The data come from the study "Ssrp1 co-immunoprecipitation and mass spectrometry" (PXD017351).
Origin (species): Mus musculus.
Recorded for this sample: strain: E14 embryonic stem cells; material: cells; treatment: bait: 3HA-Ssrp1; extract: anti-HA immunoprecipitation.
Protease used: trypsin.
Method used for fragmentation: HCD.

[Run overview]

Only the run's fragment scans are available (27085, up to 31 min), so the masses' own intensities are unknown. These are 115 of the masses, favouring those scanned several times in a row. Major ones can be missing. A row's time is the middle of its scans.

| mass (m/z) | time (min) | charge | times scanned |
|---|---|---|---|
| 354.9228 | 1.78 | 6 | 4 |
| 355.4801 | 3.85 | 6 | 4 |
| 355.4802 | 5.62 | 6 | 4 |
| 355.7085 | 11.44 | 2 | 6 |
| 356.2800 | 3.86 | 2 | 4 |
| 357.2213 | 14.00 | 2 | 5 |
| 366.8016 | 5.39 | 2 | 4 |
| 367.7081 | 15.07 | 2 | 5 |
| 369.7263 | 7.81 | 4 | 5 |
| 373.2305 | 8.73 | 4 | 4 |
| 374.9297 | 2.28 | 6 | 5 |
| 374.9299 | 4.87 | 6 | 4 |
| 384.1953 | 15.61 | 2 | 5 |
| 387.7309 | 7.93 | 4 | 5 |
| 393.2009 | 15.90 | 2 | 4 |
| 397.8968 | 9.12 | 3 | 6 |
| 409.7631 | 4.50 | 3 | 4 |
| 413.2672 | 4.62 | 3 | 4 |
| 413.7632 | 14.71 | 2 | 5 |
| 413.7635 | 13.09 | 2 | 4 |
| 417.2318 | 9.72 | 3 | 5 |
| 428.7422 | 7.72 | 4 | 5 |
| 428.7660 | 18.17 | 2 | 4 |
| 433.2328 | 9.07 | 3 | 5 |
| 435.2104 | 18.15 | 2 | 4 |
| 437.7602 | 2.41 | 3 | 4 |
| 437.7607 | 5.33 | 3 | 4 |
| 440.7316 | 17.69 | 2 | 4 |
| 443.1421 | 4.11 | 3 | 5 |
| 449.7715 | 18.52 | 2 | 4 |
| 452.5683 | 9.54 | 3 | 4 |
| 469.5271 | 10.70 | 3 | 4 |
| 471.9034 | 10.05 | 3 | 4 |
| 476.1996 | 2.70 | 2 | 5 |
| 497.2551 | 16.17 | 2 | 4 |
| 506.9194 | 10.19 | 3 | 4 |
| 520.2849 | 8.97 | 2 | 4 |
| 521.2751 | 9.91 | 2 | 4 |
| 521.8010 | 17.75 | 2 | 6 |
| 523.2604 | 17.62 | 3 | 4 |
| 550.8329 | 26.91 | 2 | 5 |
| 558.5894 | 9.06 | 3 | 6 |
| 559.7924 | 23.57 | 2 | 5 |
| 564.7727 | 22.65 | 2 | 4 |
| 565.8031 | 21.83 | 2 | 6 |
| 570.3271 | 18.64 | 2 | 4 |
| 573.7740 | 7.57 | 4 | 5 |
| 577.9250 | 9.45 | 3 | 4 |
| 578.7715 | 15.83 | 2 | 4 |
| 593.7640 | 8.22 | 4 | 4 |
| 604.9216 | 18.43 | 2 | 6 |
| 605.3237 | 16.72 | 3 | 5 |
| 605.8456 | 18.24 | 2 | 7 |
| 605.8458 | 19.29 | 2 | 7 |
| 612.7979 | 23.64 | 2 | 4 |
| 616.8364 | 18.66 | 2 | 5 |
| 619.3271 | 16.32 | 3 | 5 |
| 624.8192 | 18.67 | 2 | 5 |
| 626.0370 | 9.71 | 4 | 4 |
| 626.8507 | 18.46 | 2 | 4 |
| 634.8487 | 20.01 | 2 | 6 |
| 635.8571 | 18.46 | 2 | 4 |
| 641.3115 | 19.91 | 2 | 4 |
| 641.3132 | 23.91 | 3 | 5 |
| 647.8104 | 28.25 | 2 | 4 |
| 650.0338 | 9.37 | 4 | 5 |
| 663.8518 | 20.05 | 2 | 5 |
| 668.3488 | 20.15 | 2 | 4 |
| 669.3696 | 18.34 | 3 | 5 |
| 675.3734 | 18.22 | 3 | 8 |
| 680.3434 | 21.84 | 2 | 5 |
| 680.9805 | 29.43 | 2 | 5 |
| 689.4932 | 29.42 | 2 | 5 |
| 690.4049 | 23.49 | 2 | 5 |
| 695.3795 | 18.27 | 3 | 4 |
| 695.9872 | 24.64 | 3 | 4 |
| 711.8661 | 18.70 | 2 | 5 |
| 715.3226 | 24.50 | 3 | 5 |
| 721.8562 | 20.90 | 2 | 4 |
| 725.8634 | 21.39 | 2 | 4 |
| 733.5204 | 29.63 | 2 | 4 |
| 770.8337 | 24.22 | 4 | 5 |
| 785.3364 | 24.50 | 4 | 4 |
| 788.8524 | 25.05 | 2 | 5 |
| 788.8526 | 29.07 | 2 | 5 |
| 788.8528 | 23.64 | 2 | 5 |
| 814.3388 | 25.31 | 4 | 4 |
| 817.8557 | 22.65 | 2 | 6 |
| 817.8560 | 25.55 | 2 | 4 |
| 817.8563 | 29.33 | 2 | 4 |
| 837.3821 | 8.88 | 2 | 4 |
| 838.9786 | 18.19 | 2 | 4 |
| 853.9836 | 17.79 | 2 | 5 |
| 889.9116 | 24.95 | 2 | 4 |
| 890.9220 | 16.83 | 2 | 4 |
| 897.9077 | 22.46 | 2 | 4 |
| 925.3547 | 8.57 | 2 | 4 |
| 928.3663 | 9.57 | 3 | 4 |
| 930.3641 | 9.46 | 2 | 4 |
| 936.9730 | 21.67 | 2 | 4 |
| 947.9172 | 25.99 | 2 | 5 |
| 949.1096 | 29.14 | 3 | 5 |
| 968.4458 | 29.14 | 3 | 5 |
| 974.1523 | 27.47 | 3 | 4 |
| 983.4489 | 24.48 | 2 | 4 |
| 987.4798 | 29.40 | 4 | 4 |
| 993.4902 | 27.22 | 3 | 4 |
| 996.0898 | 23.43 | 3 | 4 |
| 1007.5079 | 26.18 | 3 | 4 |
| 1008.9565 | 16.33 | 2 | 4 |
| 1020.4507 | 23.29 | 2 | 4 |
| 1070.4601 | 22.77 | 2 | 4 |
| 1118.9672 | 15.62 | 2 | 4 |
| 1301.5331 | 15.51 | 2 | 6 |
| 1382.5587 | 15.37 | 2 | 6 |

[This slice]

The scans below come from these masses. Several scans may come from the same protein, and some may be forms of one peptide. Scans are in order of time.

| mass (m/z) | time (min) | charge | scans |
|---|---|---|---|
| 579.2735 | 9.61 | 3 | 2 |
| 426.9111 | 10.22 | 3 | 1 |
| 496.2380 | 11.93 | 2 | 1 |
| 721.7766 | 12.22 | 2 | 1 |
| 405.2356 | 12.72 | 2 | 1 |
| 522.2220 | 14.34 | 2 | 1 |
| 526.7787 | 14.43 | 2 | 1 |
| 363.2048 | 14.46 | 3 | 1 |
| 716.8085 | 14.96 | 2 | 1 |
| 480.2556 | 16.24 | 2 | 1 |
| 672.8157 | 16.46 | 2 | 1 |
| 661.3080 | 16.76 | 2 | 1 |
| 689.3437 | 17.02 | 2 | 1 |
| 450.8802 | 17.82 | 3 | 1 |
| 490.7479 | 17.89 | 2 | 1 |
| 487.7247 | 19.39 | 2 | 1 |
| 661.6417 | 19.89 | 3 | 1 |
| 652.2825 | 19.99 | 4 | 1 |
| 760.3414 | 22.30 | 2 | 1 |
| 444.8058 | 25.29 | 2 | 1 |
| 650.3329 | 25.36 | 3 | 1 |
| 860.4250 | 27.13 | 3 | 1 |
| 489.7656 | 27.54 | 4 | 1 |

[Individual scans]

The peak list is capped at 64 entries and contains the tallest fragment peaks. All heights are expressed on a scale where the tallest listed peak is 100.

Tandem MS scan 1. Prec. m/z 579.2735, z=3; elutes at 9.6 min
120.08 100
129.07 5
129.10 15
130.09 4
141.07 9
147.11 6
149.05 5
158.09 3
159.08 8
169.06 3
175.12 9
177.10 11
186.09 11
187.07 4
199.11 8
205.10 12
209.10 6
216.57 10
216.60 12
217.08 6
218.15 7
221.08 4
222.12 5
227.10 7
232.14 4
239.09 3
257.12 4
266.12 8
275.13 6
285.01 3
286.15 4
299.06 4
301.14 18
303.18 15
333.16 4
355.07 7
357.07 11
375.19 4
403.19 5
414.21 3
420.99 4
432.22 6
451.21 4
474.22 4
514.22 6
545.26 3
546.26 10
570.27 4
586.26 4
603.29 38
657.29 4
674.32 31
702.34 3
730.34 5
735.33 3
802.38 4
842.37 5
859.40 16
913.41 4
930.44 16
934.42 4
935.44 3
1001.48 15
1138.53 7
Annotated peaks: none made
Possible sequences: unknown

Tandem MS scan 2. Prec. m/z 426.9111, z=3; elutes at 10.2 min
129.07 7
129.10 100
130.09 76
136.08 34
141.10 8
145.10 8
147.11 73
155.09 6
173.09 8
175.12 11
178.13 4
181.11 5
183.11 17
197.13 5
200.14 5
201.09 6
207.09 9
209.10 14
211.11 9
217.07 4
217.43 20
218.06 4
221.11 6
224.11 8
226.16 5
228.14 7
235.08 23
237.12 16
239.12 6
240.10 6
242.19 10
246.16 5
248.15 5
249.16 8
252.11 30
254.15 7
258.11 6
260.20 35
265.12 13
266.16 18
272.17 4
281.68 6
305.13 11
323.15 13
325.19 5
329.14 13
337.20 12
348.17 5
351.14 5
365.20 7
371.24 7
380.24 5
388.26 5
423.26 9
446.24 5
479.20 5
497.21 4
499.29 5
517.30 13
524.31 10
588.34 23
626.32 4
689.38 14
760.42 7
Annotated peaks: 147.11 -> y1 +K | 260.20 -> y2 +L | 388.26 -> y3 +Q | 517.30 -> y4 +E | 588.34 -> y5 +A | 689.38 -> y6 +T | 760.42 -> y7 +A | 266.16 -> b2 +HK | 129.10 -> y1-H2O | 130.09 -> y1-NH3 | 242.19 -> y2-H2O | 499.29 -> y4-H2O | 248.15 -> b2-H2O | 337.20 -> b6-H2O^2 | 325.19 -> int. PK(+27.99)A | 329.14 -> int. AEQ | 626.32 -> int. PK(+27.99)ATAE
Possible sequences:
* HKPK(+27.99)ATAEQLK 0.90
Source protein: Albumin (Alb, P07724)

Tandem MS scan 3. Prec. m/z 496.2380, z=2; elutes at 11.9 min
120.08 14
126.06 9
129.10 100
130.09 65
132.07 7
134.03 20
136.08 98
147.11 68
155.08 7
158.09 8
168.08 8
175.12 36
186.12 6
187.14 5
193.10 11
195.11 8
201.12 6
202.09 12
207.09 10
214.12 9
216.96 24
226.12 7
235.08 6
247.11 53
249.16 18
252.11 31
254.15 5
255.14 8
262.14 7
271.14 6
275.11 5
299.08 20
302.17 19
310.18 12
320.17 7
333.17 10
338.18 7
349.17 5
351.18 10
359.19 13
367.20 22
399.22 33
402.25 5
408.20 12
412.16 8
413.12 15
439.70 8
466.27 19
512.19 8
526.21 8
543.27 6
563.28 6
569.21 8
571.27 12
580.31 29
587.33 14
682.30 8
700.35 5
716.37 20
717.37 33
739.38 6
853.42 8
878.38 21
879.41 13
Annotated peaks: 147.11 -> y1 +K | 310.18 -> y2 +Y | 367.20 -> y3 +G | 466.27 -> y4 +V | 580.31 -> y5 +N | 717.37 -> y6 +H | 359.19 -> y6^2 | 878.38 -> y7 +C[+58.0055] | 439.70 -> y7^2 | 275.11 -> b2 +LC[+58.0055] | 412.16 -> b3 +H | 526.21 -> b4 +N | 682.30 -> b6 +VG | 129.10 -> y1-H2O | 130.09 -> y1-NH3 | 563.28 -> y5-NH3 | 700.35 -> y6-NH3 | 247.11 -> a2 | 186.12 -> int. NV-CO | 214.12 -> int. NV | 252.11 -> int. HN | 271.14 -> int. NVG | 299.08 -> int. C[+58.0055]H | 351.18 -> int. HNV | 408.20 -> int. HNVG | 413.12 -> int. C[+58.0055]HN | 512.19 -> int. C[+58.0055]HNV | 136.08 -> Y immonium
Possible sequences:
* LC[+58.0055]HNVGYK 0.90
Source protein: Secreted frizzled-related protein 1 (Sfrp1, Q8C4U3)

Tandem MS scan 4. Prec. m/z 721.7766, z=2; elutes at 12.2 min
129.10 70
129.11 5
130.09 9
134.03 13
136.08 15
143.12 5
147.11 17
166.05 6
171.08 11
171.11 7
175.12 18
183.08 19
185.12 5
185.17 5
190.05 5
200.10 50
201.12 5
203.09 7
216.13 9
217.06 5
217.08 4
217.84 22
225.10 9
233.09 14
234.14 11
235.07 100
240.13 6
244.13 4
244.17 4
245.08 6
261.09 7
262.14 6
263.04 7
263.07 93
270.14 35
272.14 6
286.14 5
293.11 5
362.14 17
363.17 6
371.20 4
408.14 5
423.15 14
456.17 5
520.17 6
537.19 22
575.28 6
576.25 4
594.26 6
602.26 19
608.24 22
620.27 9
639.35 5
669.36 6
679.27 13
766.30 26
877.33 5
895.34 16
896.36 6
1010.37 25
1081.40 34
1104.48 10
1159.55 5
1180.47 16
Annotated peaks: 147.11 -> y1 +K | 262.14 -> y2 +D | 423.15 -> y3 +C[+58.0055] | 537.19 -> y4 +N | 608.24 -> y5 +A | 679.27 -> y6 +A | 766.30 -> y7 +S | 895.34 -> y8 +E | 1010.37 -> y9 +D | 1081.40 -> y10 +A | 1180.47 -> y11 +V | 263.07 -> b2 +TC[+58.0055] | 362.14 -> b3 +V | 129.10 -> y1-H2O | 130.09 -> y1-NH3 | 244.13 -> y2-H2O | 520.17 -> y4-NH3 | 877.33 -> y8-H2O | 235.07 -> a2 | 143.12 -> int. VA-CO | 171.11 -> int. VA | 217.08 -> int. ES | 233.09 -> int. C[+58.0055]V-CO | 245.08 -> int. DE | 261.09 -> int. C[+58.0055]V | 286.14 -> int. VAD
Possible sequences:
* TC[+58.0055]VADESAANC[+58.0055]DK 0.90
Source protein: Albumin (Alb, P07724)

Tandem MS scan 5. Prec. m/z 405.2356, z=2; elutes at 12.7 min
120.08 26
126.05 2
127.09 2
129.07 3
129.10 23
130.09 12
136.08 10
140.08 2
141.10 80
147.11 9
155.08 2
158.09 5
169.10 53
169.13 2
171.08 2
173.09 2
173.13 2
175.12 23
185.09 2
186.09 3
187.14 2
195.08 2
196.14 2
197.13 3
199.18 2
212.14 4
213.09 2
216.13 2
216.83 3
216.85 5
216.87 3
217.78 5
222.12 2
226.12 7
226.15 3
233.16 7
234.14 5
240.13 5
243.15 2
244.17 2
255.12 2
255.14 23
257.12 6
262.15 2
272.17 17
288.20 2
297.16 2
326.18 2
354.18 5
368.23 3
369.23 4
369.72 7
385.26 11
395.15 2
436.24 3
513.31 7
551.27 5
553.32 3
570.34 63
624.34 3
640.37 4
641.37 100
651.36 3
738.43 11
Annotated peaks: 175.12 -> y1 +R | 272.17 -> y2 +P | 385.26 -> y3 +L | 513.31 -> y4 +Q | 570.34 -> y5 +G | 641.37 -> y6 +A | 738.43 -> y7 +P | 369.72 -> y7^2 | 169.10 -> b2 +AP | 240.13 -> b3 +A | 297.16 -> b4 +G | 158.09 -> y1-NH3 | 255.14 -> y2-NH3 | 368.23 -> y3-NH3 | 624.34 -> y6-NH3 | 222.12 -> b3-H2O | 141.10 -> a2 | 212.14 -> a3 | 129.07 -> int. AG | 186.09 -> int. GQ | 226.12 -> int. PAG | 257.12 -> int. AGQ | 354.18 -> int. PAGQ
Possible sequences:
* APAGQLPR 0.99
Source protein: DNA replication licensing factor MCM3 (Mcm3, P25206)

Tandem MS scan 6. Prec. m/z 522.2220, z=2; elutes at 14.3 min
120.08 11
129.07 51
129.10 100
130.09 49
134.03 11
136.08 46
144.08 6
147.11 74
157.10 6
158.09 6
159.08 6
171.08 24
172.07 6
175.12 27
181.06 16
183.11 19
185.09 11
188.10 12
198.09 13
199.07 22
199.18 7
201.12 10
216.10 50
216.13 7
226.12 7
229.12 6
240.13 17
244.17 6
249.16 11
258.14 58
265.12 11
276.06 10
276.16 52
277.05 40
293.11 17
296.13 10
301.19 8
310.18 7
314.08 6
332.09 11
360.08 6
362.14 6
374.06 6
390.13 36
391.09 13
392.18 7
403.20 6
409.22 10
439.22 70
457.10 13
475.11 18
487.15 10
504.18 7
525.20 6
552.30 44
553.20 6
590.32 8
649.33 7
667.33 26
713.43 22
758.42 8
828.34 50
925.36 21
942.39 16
Annotated peaks: 147.11 -> y1 +K | 276.16 -> y2 +E | 439.22 -> y3 +Y | 552.30 -> y4 +L | 667.33 -> y5 +D | 828.34 -> y6 +C[+58.0055] | 942.39 -> y7 +N | 216.10 -> b2 +TN | 129.10 -> y1-H2O | 130.09 -> y1-NH3 | 258.14 -> y2-H2O | 925.36 -> y7-NH3 | 198.09 -> b2-H2O | 199.07 -> b2-NH3 | 360.08 -> b3-NH3 | 475.11 -> b4-NH3 | 188.10 -> a2 | 201.12 -> int. DL-CO | 229.12 -> int. DL | 265.12 -> int. YE-CO | 276.06 -> int. NC[+58.0055] | 277.05 -> int. C[+58.0055]D | 293.11 -> int. YE | 390.13 -> int. C[+58.0055]DL | 391.09 -> int. NC[+58.0055]D | 392.18 -> int. DLY | 504.18 -> int. NC[+58.0055]DL | 553.20 -> int. C[+58.0055]DLY | 136.08 -> Y immonium
Possible sequences:
* TNC[+58.0055]DLYEK 0.90
Source protein: Albumin (Alb, P07724)

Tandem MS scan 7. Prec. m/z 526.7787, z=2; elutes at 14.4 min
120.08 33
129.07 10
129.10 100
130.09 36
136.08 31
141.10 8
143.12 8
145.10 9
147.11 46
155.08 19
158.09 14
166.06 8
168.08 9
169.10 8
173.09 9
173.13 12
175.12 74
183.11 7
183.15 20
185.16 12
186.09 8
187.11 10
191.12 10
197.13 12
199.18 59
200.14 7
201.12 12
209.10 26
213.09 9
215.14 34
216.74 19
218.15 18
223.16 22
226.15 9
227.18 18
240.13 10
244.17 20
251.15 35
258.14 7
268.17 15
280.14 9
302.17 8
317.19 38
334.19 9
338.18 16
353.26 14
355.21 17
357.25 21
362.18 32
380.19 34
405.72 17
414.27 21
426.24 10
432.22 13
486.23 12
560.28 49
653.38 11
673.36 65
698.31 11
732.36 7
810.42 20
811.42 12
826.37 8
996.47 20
Annotated peaks: 175.12 -> y1 +R | 317.19 -> y3 +AA | 432.22 -> y4 +D | 560.28 -> y5 +Q | 673.36 -> y6 +L | 810.42 -> y7 +H | 405.72 -> y7^2 | 380.19 -> b3 +EIH | 158.09 -> y1-NH3 | 362.18 -> b3-H2O | 302.17 -> b5-H2O^2 | 215.14 -> a2
Possible sequences:
* EIHLQDAAR 0.99
Source protein: TBC1 domain family member 31 (Tbc1d31, Q6NXY1)

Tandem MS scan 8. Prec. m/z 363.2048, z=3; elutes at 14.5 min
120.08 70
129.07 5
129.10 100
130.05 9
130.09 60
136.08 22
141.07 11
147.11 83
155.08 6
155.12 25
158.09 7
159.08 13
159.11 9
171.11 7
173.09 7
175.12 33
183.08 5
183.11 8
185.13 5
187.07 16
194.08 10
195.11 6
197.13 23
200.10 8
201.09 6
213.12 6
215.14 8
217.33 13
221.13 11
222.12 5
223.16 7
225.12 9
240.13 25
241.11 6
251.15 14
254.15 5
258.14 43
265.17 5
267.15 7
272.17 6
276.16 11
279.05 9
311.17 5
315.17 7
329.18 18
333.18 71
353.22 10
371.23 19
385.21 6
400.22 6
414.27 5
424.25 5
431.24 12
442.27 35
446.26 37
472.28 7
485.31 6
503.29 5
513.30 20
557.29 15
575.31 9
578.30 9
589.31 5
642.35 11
Annotated peaks: 147.11 -> y1 +K | 276.16 -> y2 +E | 333.18 -> y3 +G | 446.26 -> y4 +L | 575.31 -> y5 +E | 258.14 -> b2 +KE | 371.23 -> b3 +I | 442.27 -> b4 +A | 513.30 -> b5 +A | 642.35 -> b6 +E | 129.10 -> y1-H2O | 130.09 -> y1-NH3 | 315.17 -> y3-H2O | 557.29 -> y5-H2O | 240.13 -> b2-H2O | 241.11 -> b2-NH3 | 353.22 -> b3-H2O | 424.25 -> b4-H2O | 213.12 -> b4-NH3^2 | 414.27 -> a4 | 485.31 -> a5 | 159.08 -> int. GE-CO | 171.11 -> int. LG | 173.09 -> int. AE-CO | 183.08 -> int. AE-H2O | 185.13 -> int. IA | 187.07 -> int. GE | 201.09 -> int. AE | 385.21 -> int. EIAA
Possible sequences:
* KEIAAELGEK 0.99
Source protein: Nucleolar protein 9 (Nop9, Q8BMC4)

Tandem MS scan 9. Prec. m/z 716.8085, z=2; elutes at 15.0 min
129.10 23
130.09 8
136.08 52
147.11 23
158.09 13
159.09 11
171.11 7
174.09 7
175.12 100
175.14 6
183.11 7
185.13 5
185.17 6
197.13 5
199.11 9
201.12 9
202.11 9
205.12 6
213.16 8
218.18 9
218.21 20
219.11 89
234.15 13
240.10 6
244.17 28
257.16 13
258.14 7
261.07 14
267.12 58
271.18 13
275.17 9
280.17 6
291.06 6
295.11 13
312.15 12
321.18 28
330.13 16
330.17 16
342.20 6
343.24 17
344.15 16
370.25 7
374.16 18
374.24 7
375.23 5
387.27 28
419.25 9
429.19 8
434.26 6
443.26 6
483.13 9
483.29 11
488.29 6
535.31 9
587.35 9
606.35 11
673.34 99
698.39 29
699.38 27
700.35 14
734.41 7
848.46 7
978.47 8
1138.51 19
Annotated peaks: 147.11 -> y1 +K | 234.15 -> y2 +S | 321.18 -> y3 +S | 434.26 -> y4 +I | 535.31 -> y5 +T | 606.35 -> y6 +A | 734.41 -> y7 +Q | 848.46 -> y8 +N | 1138.51 -> y10 +C[+58.0055]E | 295.11 -> b2 +YM | 129.10 -> y1-H2O | 130.09 -> y1-NH3 | 267.12 -> a2 | 136.08 -> Y immonium
Possible sequences:
* YMC[+58.0055]ENQATISSK 0.90
Source protein: Albumin (Alb, P07724)

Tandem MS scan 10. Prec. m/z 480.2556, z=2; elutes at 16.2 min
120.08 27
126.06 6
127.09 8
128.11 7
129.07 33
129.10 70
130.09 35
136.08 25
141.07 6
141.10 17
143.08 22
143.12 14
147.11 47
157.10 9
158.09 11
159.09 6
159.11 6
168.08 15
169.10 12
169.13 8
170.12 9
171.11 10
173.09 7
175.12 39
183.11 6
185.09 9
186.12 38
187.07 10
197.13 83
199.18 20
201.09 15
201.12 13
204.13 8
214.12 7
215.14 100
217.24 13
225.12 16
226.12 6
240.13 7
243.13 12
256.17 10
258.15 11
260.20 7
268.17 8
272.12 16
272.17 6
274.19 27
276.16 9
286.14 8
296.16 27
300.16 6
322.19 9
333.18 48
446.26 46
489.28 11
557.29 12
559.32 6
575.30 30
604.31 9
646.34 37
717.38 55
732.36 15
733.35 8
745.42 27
Relative to scan 8, this peptide measures about 128.10 Da lighter. The peaks in common include scan 8's y1, y2, y3, y4 and y5. Moved by the same mass: that scan's b3 to 243.13 (b2 here).
Annotated peaks: 147.11 -> y1 +K | 276.16 -> y2 +E | 333.18 -> y3 +G | 446.26 -> y4 +L | 575.30 -> y5 +E | 646.34 -> y6 +A | 717.38 -> y7 +A | 243.13 -> b2 +EI | 129.10 -> y1-H2O | 130.09 -> y1-NH3 | 258.15 -> y2-H2O | 557.29 -> y5-H2O | 225.12 -> b2-H2O | 296.16 -> b3-H2O | 215.14 -> a2 | 256.17 -> int. IAA | 272.12 -> int. AAE | 300.16 -> int. ELG
Possible sequences:
* EIAAELGEK 0.99
Source protein: Nucleolar protein 9 (Nop9, Q8BMC4)

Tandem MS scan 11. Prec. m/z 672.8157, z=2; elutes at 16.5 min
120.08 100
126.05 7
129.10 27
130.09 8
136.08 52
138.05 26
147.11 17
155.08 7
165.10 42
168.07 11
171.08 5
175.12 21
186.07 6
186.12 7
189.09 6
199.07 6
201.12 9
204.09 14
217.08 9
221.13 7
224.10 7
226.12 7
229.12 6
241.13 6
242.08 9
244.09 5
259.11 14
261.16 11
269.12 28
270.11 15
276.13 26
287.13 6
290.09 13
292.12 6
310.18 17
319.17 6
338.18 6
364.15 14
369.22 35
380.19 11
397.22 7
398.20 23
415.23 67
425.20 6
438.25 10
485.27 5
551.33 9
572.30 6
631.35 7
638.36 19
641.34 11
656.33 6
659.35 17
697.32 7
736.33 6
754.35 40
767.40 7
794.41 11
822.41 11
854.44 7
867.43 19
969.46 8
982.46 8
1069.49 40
Annotated peaks: 175.12 -> y1 +R | 319.17 -> y3 +SG | 697.32 -> y6 +SYQ | 754.35 -> y7 +G | 867.43 -> y8 +I | 982.46 -> y9 +D | 1069.49 -> y10 +S | 276.13 -> b2 +FQ | 736.33 -> y7-H2O | 259.11 -> b2-NH3 | 120.08 -> F immonium | 136.08 -> Y immonium
Possible sequences:
* FQSDIGSYQSGR 0.99
Source protein: Secreted frizzled-related protein 1 (Sfrp1, Q8C4U3)

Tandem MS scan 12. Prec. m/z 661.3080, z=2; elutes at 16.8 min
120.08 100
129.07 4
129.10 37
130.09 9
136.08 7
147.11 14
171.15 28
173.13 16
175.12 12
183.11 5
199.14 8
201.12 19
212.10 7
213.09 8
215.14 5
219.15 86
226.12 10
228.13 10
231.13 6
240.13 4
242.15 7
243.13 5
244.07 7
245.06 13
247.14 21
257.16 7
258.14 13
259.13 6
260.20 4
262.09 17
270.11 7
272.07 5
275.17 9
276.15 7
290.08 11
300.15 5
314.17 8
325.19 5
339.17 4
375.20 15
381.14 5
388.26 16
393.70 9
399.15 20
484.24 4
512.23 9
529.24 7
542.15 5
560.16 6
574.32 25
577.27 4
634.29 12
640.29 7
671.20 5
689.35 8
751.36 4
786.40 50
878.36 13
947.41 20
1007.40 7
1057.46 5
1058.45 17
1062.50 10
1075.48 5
Annotated peaks: 147.11 -> y1 +K | 275.17 -> y2 +Q | 388.26 -> y3 +L | 574.32 -> y5 +GE | 689.35 -> y6 +D | 786.40 -> y7 +P | 393.70 -> y7^2 | 947.41 -> y8 +C[+58.0055] | 1075.48 -> y9 +Q | 247.14 -> b2 +FV | 375.20 -> b3 +Q | 129.10 -> y1-H2O | 130.09 -> y1-NH3 | 257.16 -> y2-H2O | 258.14 -> y2-NH3 | 1057.46 -> y9-H2O | 1058.45 -> y9-NH3 | 219.15 -> a2 | 213.09 -> int. PD | 215.14 -> int. EL-CO | 228.13 -> int. VQ | 242.15 -> int. LQ | 243.13 -> int. EL | 262.09 -> int. QC[+58.0055]-CO | 270.11 -> int. PDG | 290.08 -> int. QC[+58.0055] | 300.15 -> int. GEL | 399.15 -> int. PDGE | 512.23 -> int. PDGEL | 640.29 -> int. PDGELQ | 120.08 -> F immonium
Possible sequences:
* FVQC[+58.0055]PDGELQK 0.90
Source protein: RuvB-like 2 (Ruvbl2, Q9WTM5)

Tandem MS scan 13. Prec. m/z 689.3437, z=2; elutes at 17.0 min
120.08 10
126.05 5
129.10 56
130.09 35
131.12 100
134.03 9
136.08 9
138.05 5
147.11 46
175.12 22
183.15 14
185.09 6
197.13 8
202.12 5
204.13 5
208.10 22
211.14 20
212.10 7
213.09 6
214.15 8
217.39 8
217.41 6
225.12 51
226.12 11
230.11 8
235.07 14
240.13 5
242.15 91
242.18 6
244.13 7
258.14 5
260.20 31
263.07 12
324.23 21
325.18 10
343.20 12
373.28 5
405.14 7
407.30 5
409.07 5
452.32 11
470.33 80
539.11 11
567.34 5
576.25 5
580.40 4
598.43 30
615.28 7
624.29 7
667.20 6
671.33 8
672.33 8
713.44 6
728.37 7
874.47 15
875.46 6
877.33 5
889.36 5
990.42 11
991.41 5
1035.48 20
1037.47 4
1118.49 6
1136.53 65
Annotated peaks: 147.11 -> y1 +K | 260.20 -> y2 +L | 373.28 -> y3 +L | 470.33 -> y4 +P | 598.43 -> y5 +K | 874.47 -> y7 +C[+58.0055]D | 1035.48 -> y8 +C[+58.0055] | 1136.53 -> y9 +T | 242.15 -> b2 +LQ | 343.20 -> b3 +T | 129.10 -> y1-H2O | 130.09 -> y1-NH3 | 452.32 -> y4-H2O | 624.29 -> y10-NH3^2 | 225.12 -> b2-NH3 | 325.18 -> b3-H2O | 214.15 -> a2 | 183.15 -> int. PL-CO | 202.12 -> int. QT-CO | 211.14 -> int. PL | 212.10 -> int. QT-H2O | 230.11 -> int. QT | 235.07 -> int. TC[+58.0055]-CO | 244.13 -> int. DK | 263.07 -> int. TC[+58.0055] | 324.23 -> int. PLL | 405.14 -> int. C[+58.0055]DK | 539.11 -> int. TC[+58.0055]C[+58.0055]D
Possible sequences:
* LQTC[+58.0055]C[+58.0055]DKPLLK 0.90
Source protein: Albumin (Alb, P07724)

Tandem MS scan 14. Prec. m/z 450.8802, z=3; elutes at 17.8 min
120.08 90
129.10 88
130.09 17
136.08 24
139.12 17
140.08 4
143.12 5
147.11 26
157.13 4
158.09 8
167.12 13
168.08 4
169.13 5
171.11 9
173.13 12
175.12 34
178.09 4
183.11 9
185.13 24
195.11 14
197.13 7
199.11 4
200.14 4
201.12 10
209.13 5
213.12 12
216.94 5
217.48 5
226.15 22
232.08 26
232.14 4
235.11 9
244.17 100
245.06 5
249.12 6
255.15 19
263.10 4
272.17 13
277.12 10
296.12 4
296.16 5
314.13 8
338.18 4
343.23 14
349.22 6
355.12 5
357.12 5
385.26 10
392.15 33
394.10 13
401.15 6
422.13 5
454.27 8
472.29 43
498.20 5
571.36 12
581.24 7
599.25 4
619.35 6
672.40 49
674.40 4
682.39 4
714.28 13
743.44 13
Annotated peaks: 147.11 -> y1 +K | 244.17 -> y2 +P | 343.23 -> y3 +V | 619.35 -> y5 +FE | 129.10 -> y1-H2O | 130.09 -> y1-NH3 | 226.15 -> y2-H2O | 454.27 -> y4-H2O | 401.15 -> b3-H2O | 498.20 -> b4-H2O | 599.25 -> b5-H2O | 714.28 -> b6-H2O | 296.12 -> int. PTD-H2O | 314.13 -> int. PTD | 120.08 -> F immonium
Possible sequences:
* EC[+58.0055]KPTDFEVPK 0.90
Source protein: Nucleolar protein 9 (Nop9, Q8BMC4)

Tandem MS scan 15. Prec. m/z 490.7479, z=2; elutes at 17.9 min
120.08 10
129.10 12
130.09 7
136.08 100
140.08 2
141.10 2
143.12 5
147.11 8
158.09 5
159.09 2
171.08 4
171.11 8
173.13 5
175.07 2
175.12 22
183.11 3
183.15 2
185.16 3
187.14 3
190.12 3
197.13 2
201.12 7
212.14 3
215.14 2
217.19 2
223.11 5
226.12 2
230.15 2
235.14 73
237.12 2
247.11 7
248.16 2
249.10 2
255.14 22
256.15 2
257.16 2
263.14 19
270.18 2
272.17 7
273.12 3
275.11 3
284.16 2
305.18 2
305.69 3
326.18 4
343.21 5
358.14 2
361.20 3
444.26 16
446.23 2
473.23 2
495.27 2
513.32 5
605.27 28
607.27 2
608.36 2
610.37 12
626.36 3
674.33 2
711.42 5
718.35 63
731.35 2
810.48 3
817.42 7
Annotated peaks: 175.12 -> y1 +R | 272.17 -> y2 +P | 343.21 -> y3 +A | 444.26 -> y4 +T | 605.27 -> y5 +C[+58.0055] | 718.35 -> y6 +L | 817.42 -> y7 +V | 263.14 -> b2 +YV | 158.09 -> y1-NH3 | 255.14 -> y2-NH3 | 326.18 -> y3-NH3 | 235.14 -> a2 | 247.11 -> int. LC[+58.0055]-CO | 275.11 -> int. LC[+58.0055] | 136.08 -> Y immonium
Possible sequences:
* YVLC[+58.0055]TAPR 0.90
Source protein: DNA replication licensing factor MCM3 (Mcm3, P25206)

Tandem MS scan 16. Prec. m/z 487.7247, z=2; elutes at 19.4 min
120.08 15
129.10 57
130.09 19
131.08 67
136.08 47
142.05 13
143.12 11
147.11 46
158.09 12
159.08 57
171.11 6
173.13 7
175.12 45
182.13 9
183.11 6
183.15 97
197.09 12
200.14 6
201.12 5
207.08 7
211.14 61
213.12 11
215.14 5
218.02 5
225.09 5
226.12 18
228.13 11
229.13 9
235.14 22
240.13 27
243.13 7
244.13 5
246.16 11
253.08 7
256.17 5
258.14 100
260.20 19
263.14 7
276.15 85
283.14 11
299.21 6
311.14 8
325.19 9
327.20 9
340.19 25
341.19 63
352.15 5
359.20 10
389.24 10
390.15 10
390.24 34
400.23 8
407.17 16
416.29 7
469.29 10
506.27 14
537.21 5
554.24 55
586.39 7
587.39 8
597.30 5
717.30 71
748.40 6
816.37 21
Annotated peaks: 175.12 -> y1 +R | 246.16 -> y2 +A | 407.17 -> y3 +C[+58.0055] | 554.24 -> y4 +F | 717.30 -> y5 +Y | 816.37 -> y6 +V | 159.08 -> b2 +SA | 258.14 -> b3 +V | 158.09 -> y1-NH3 | 229.13 -> y2-NH3 | 390.15 -> y3-NH3 | 537.21 -> y4-NH3 | 240.13 -> b3-H2O | 131.08 -> a2 | 143.12 -> int. AV-CO | 171.11 -> int. AV | 235.14 -> int. VY-CO | 263.14 -> int. VY | 283.14 -> int. YF-CO | 311.14 -> int. YF | 120.08 -> F immonium | 136.08 -> Y immonium
Possible sequences:
* SAVYFC[+58.0055]AR 0.90
Source protein: Igh protein (Igh, Q99LC4) (or a close relative)

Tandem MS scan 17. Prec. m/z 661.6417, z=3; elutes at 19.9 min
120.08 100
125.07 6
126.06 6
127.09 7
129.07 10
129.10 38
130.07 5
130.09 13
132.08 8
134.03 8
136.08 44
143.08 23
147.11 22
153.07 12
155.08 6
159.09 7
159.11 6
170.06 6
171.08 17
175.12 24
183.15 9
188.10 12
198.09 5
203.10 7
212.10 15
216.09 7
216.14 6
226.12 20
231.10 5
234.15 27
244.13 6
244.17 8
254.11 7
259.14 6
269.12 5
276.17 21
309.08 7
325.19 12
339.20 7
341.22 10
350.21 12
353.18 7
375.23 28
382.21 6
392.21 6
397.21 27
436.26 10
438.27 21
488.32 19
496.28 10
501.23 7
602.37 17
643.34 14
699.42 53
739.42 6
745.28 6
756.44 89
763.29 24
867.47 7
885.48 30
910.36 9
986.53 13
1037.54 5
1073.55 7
Annotated peaks: 175.12 -> y1 +R | 276.17 -> y2 +T | 375.23 -> y3 +V | 488.32 -> y4 +L | 699.42 -> y6 +PN | 350.21 -> y6^2 | 756.44 -> y7 +G | 885.48 -> y8 +E | 986.53 -> y9 +T | 1073.55 -> y10 +S | 143.08 -> b2 +AA | 501.23 -> b5 +DKD | 763.29 -> b7 +TC[+58.0055] | 910.36 -> b8 +F | 259.14 -> y2-NH3 | 867.47 -> y8-H2O | 125.07 -> b2-H2O | 745.28 -> b7-H2O | 127.09 -> int. GP-CO | 155.08 -> int. GP | 203.10 -> int. TE-CO | 212.10 -> int. PN | 216.14 -> int. DK-CO | 231.10 -> int. TE | 244.13 -> int. DK | 269.12 -> int. GPN | 325.19 -> int. PNL | 382.21 -> int. GPNL | 120.08 -> F immonium
Possible sequences:
* AADKDTC[+58.0055]FSTEGPNLVTR 0.90
Source protein: Albumin (Alb, P07724)

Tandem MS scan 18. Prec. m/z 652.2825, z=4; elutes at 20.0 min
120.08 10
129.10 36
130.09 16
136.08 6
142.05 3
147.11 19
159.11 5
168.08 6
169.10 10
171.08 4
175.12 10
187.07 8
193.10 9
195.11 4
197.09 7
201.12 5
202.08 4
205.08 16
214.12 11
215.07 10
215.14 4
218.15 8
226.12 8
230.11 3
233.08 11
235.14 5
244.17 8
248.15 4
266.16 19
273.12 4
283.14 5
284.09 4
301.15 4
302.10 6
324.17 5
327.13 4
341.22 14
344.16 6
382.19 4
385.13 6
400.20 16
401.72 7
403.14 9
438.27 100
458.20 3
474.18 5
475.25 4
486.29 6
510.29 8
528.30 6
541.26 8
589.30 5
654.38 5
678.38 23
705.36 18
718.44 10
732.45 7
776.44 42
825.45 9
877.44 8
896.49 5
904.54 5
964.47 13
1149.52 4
Annotated peaks: 147.11 -> y1 +K | 218.15 -> y2 +A | 266.16 -> y5^2 +AEL | 401.72 -> y7^2 +DR | 1149.52 -> y10 +C[+58.0055]AD | 214.12 -> b2 +VN | 129.10 -> y1-H2O | 130.09 -> y1-NH3 | 201.12 -> y2-NH3 | 197.09 -> b2-NH3
Possible sequences:
* VNKEC[+58.0055]C[+58.0055]HGDLLEC[+58.0055]ADDRAELAK 0.90
Source protein: Albumin (Alb, P07724)

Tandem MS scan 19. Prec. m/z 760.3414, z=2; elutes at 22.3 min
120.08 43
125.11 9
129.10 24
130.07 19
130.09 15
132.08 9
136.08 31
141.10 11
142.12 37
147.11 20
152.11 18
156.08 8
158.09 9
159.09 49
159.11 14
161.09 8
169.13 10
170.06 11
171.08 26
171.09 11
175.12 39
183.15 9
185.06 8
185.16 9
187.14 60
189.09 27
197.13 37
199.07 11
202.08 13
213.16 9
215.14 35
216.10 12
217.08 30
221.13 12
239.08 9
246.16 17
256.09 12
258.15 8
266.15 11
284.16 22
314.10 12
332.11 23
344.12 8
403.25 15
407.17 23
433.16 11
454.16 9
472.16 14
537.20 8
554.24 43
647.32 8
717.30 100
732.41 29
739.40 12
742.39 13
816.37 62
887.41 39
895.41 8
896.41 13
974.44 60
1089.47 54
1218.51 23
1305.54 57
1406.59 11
Relative to scan 16, the neutral mass is about 545.23 Da heavier. Shared peaks include scan 16's y1, y2, y3, y4, y5 and y6.
Annotated peaks: 175.12 -> y1 +R | 246.16 -> y2 +A | 407.17 -> y3 +C[+58.0055] | 554.24 -> y4 +F | 717.30 -> y5 +Y | 816.37 -> y6 +V | 887.41 -> y7 +A | 974.44 -> y8 +S | 1089.47 -> y9 +D | 1218.51 -> y10 +E | 1305.54 -> y11 +S | 1406.59 -> y12 +T | 215.14 -> b2 +LT | 158.09 -> y1-NH3 | 197.13 -> b2-H2O | 284.16 -> b3-H2O | 187.14 -> a2 | 161.09 -> int. TS-CO | 171.08 -> int. TS-H2O | 189.09 -> int. TS | 199.07 -> int. SE-H2O | 217.08 -> int. SE | 258.15 -> int. SAV | 314.10 -> int. SED-H2O | 332.11 -> int. SED | 433.16 -> int. TSED | 120.08 -> F immonium | 136.08 -> Y immonium
Possible sequences:
* LTSEDSAVYFC[+58.0055]AR 0.90
Source protein: Igh protein (Igh, Q99LC4) (or a close relative)

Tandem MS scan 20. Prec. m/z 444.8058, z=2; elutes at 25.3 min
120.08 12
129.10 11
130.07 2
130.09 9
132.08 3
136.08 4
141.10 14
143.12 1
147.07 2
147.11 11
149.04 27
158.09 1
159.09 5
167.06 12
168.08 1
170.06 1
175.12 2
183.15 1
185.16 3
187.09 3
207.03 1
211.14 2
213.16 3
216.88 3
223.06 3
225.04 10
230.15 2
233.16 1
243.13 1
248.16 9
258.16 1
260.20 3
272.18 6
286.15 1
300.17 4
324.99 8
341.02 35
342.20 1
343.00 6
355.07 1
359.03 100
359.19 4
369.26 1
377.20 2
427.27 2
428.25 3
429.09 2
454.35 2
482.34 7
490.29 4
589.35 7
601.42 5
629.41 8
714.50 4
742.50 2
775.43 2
Annotated peaks: 147.11 -> y1 +K | 260.20 -> y2 +L | 369.26 -> b3 +RLV | 482.34 -> b4 +L | 629.41 -> b5 +F | 742.50 -> b6 +L | 129.10 -> y1-H2O | 130.09 -> y1-NH3 | 233.16 -> b4-NH3^2 | 454.35 -> a4 | 601.42 -> a5 | 714.50 -> a6 | 120.08 -> F immonium
Possible sequences:
* RLVLFLK 0.85
Source protein: Secreted frizzled-related protein 1 (Sfrp1, Q8C4U3)

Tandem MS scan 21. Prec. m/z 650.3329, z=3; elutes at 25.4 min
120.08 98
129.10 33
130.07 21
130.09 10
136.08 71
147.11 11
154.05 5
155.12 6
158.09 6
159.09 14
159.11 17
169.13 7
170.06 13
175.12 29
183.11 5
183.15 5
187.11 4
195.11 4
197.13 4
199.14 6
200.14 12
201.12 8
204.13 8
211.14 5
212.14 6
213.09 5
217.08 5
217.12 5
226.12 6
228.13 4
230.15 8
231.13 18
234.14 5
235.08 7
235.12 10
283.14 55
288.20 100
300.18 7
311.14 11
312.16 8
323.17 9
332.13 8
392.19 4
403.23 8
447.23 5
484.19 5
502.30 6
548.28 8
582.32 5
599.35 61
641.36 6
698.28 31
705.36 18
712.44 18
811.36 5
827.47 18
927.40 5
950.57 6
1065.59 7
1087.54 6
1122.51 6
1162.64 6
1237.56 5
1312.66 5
Annotated peaks: 175.12 -> y1 +R | 288.20 -> y2 +L | 403.23 -> y3 +D | 502.30 -> y4 +V | 599.35 -> y5 +P | 300.18 -> y5^2 | 712.44 -> y6 +I | 827.47 -> y7 +D | 1087.54 -> y9 +C[+58.0055]V | 1312.66 -> y11 +PQ | 705.36 -> y12^2 +P | 311.14 -> b2 +FY | 1237.56 -> b10 | 158.09 -> y1-NH3 | 582.32 -> y5-NH3 | 283.14 -> a2 | 169.13 -> int. PV-CO | 183.15 -> int. IP-CO | 195.11 -> int. PP | 197.13 -> int. PV | 211.14 -> int. IP | 212.14 -> int. TK-H2O | 226.12 -> int. PQ | 230.15 -> int. TK | 312.16 -> int. PVD | 323.17 -> int. PPQ | 484.19 -> int. PPQC[+58.0055] | 698.28 -> int. PPQC[+58.0055]VD | 120.08 -> F immonium | 136.08 -> Y immonium
Possible sequences:
* FYTKPPQC[+58.0055]VDIPVDLR 0.90
Source protein: Secreted frizzled-related protein 1 (Sfrp1, Q8C4U3)

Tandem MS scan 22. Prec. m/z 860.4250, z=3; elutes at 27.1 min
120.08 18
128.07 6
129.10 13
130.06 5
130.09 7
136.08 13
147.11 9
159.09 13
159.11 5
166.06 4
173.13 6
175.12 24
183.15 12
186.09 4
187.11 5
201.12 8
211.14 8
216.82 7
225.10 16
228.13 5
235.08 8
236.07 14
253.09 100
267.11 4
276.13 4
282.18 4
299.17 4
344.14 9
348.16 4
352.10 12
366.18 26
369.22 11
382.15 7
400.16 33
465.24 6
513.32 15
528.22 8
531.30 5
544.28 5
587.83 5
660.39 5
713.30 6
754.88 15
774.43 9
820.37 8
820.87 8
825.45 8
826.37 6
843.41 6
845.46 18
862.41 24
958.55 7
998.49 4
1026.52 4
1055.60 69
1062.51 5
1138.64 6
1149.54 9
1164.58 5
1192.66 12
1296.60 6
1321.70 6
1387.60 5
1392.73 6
Annotated peaks: 175.12 -> y1 +R | 513.32 -> y4 +PLQ | 660.39 -> y5 +F | 774.43 -> y6 +N | 845.46 -> y7 +A | 958.55 -> y8 +I | 1055.60 -> y9 +P | 1192.66 -> y10 +H | 1321.70 -> y11 +E | 1392.73 -> y12 +A | 1026.52 -> y18^2 | 253.09 -> b2 +DH | 400.16 -> b3 +F | 528.22 -> b4 +Q | 713.30 -> b6 +GQ | 1387.60 -> b12 | 235.08 -> b2-H2O | 382.15 -> b3-H2O | 225.10 -> a2 | 173.13 -> int. SL-CO | 183.15 -> int. PI-CO | 186.09 -> int. QG | 201.12 -> int. SL | 211.14 -> int. PI | 267.11 -> int. EH | 276.13 -> int. FQ | 282.18 -> int. PIA | 299.17 -> int. GQL | 120.08 -> F immonium
Possible sequences:
* DHFQGQLC[+58.0055]SLAEHPIANFPLQR 0.90
Source protein: Nucleolar protein 9 (Nop9, Q8BMC4)

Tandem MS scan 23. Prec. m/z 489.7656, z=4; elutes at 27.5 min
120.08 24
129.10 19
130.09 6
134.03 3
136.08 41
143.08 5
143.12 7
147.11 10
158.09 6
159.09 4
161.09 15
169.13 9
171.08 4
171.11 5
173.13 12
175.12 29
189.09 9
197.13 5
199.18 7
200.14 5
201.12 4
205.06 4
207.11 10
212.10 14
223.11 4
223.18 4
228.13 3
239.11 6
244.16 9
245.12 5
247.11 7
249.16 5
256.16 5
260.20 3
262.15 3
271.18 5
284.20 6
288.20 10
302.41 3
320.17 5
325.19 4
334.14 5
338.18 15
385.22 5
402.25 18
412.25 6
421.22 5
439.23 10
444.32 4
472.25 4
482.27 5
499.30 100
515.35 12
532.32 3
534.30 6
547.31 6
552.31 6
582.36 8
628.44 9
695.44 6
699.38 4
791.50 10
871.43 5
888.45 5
Annotated peaks: 175.12 -> y1 +R | 288.20 -> y2 +L | 402.25 -> y3 +N | 499.30 -> y4 +P | 201.12 -> b2 +SL | 338.18 -> b3 +H | 439.23 -> b4 +T | 552.31 -> b5 +L | 699.38 -> b6 +F | 871.43 -> b8 +GD | 158.09 -> y1-NH3 | 271.18 -> y2-NH3 | 385.22 -> y3-NH3 | 482.27 -> y4-NH3 | 320.17 -> b3-H2O | 421.22 -> b4-H2O | 534.30 -> b5-H2O | 173.13 -> a2 | 200.14 -> int. NL-CO | 212.10 -> int. PN | 228.13 -> int. NL | 239.11 -> int. HT | 325.19 -> int. IPN | 120.08 -> F immonium
Possible sequences:
* SLHTLFGDKLC[+58.0055]AIPNLR 0.90
Source protein: Albumin (Alb, P07724)
Apparently also in the isolation window: TSYIAALLK/2 at m/z 490.30, with 147.11 -> y1 | 189.09 -> b2 | 260.20 -> y2 | 444.32 -> y4 | 515.35 -> y5 | 628.44 -> y6 | 791.50 -> y7

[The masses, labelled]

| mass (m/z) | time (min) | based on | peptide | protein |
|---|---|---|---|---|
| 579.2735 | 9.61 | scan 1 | unlabelled | - |
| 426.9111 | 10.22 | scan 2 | HKPK(+27.99)ATAEQLK | Alb |
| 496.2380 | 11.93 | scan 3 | LC[+58.0055]HNVGYK | Sfrp1 |
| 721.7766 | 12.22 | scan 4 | TC[+58.0055]VADESAANC[+58.0055]DK | Alb |
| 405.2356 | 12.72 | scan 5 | APAGQLPR | Mcm3 |
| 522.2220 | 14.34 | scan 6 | TNC[+58.0055]DLYEK | Alb |
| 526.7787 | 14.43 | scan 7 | EIHLQDAAR | Tbc1d31 |
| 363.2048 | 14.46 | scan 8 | KEIAAELGEK | Nop9 |
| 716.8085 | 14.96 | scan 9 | YMC[+58.0055]ENQATISSK | Alb |
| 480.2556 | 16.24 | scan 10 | EIAAELGEK | Nop9 |
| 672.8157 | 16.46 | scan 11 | FQSDIGSYQSGR | Sfrp1 |
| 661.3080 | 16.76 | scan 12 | FVQC[+58.0055]PDGELQK | Ruvbl2 |
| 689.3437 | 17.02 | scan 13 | LQTC[+58.0055]C[+58.0055]DKPLLK | Alb |
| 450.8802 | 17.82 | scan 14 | EC[+58.0055]KPTDFEVPK | Nop9 |
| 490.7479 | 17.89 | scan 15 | YVLC[+58.0055]TAPR | Mcm3 |
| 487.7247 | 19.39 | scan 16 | SAVYFC[+58.0055]AR | Igh (or a close relative) |
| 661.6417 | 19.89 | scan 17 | AADKDTC[+58.0055]FSTEGPNLVTR | Alb |
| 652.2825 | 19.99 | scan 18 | VNKEC[+58.0055]C[+58.0055]HGDLLEC[+58.0055]ADDRAELAK | Alb |
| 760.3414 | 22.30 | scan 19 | LTSEDSAVYFC[+58.0055]AR | Igh (or a close relative) |
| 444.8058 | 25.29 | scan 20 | RLVLFLK | Sfrp1 |
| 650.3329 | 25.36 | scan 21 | FYTKPPQC[+58.0055]VDIPVDLR | Sfrp1 |
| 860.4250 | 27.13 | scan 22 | DHFQGQLC[+58.0055]SLAEHPIANFPLQR | Nop9 |
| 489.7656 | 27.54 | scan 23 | SLHTLFGDKLC[+58.0055]AIPNLR | Alb |

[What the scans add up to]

- Scans 2, 4, 6, 9, 13, 17, 18 and 23: 8 peptides of Albumin (Alb, P07724). These scans cover residues 76-105, 265-309, 414-421, 559-569 and 585-602 of its 608 residues.
- Scans 3, 11, 20 and 21: 4 peptides of Secreted frizzled-related protein 1 (Sfrp1, Q8C4U3). These scans cover residues 39-74 and 245-251 of its 314 residues.
- Scans 5 and 15: 2 peptides of DNA replication licensing factor MCM3 (Mcm3, P25206). These scans cover residues 208-215 and 357-364 of its 812 residues.
- Scans 8, 10, 14 and 22: 4 peptides of Nucleolar protein 9 (Nop9, Q8BMC4). These scans cover residues 241-251, 350-371 and 578-587 of its 636 residues.
- Scans 16 and 19: 2 peptides of Igh protein (Igh, Q99LC4). These scans cover residues 105-117 of its 463 residues. Each could also come from a close relative.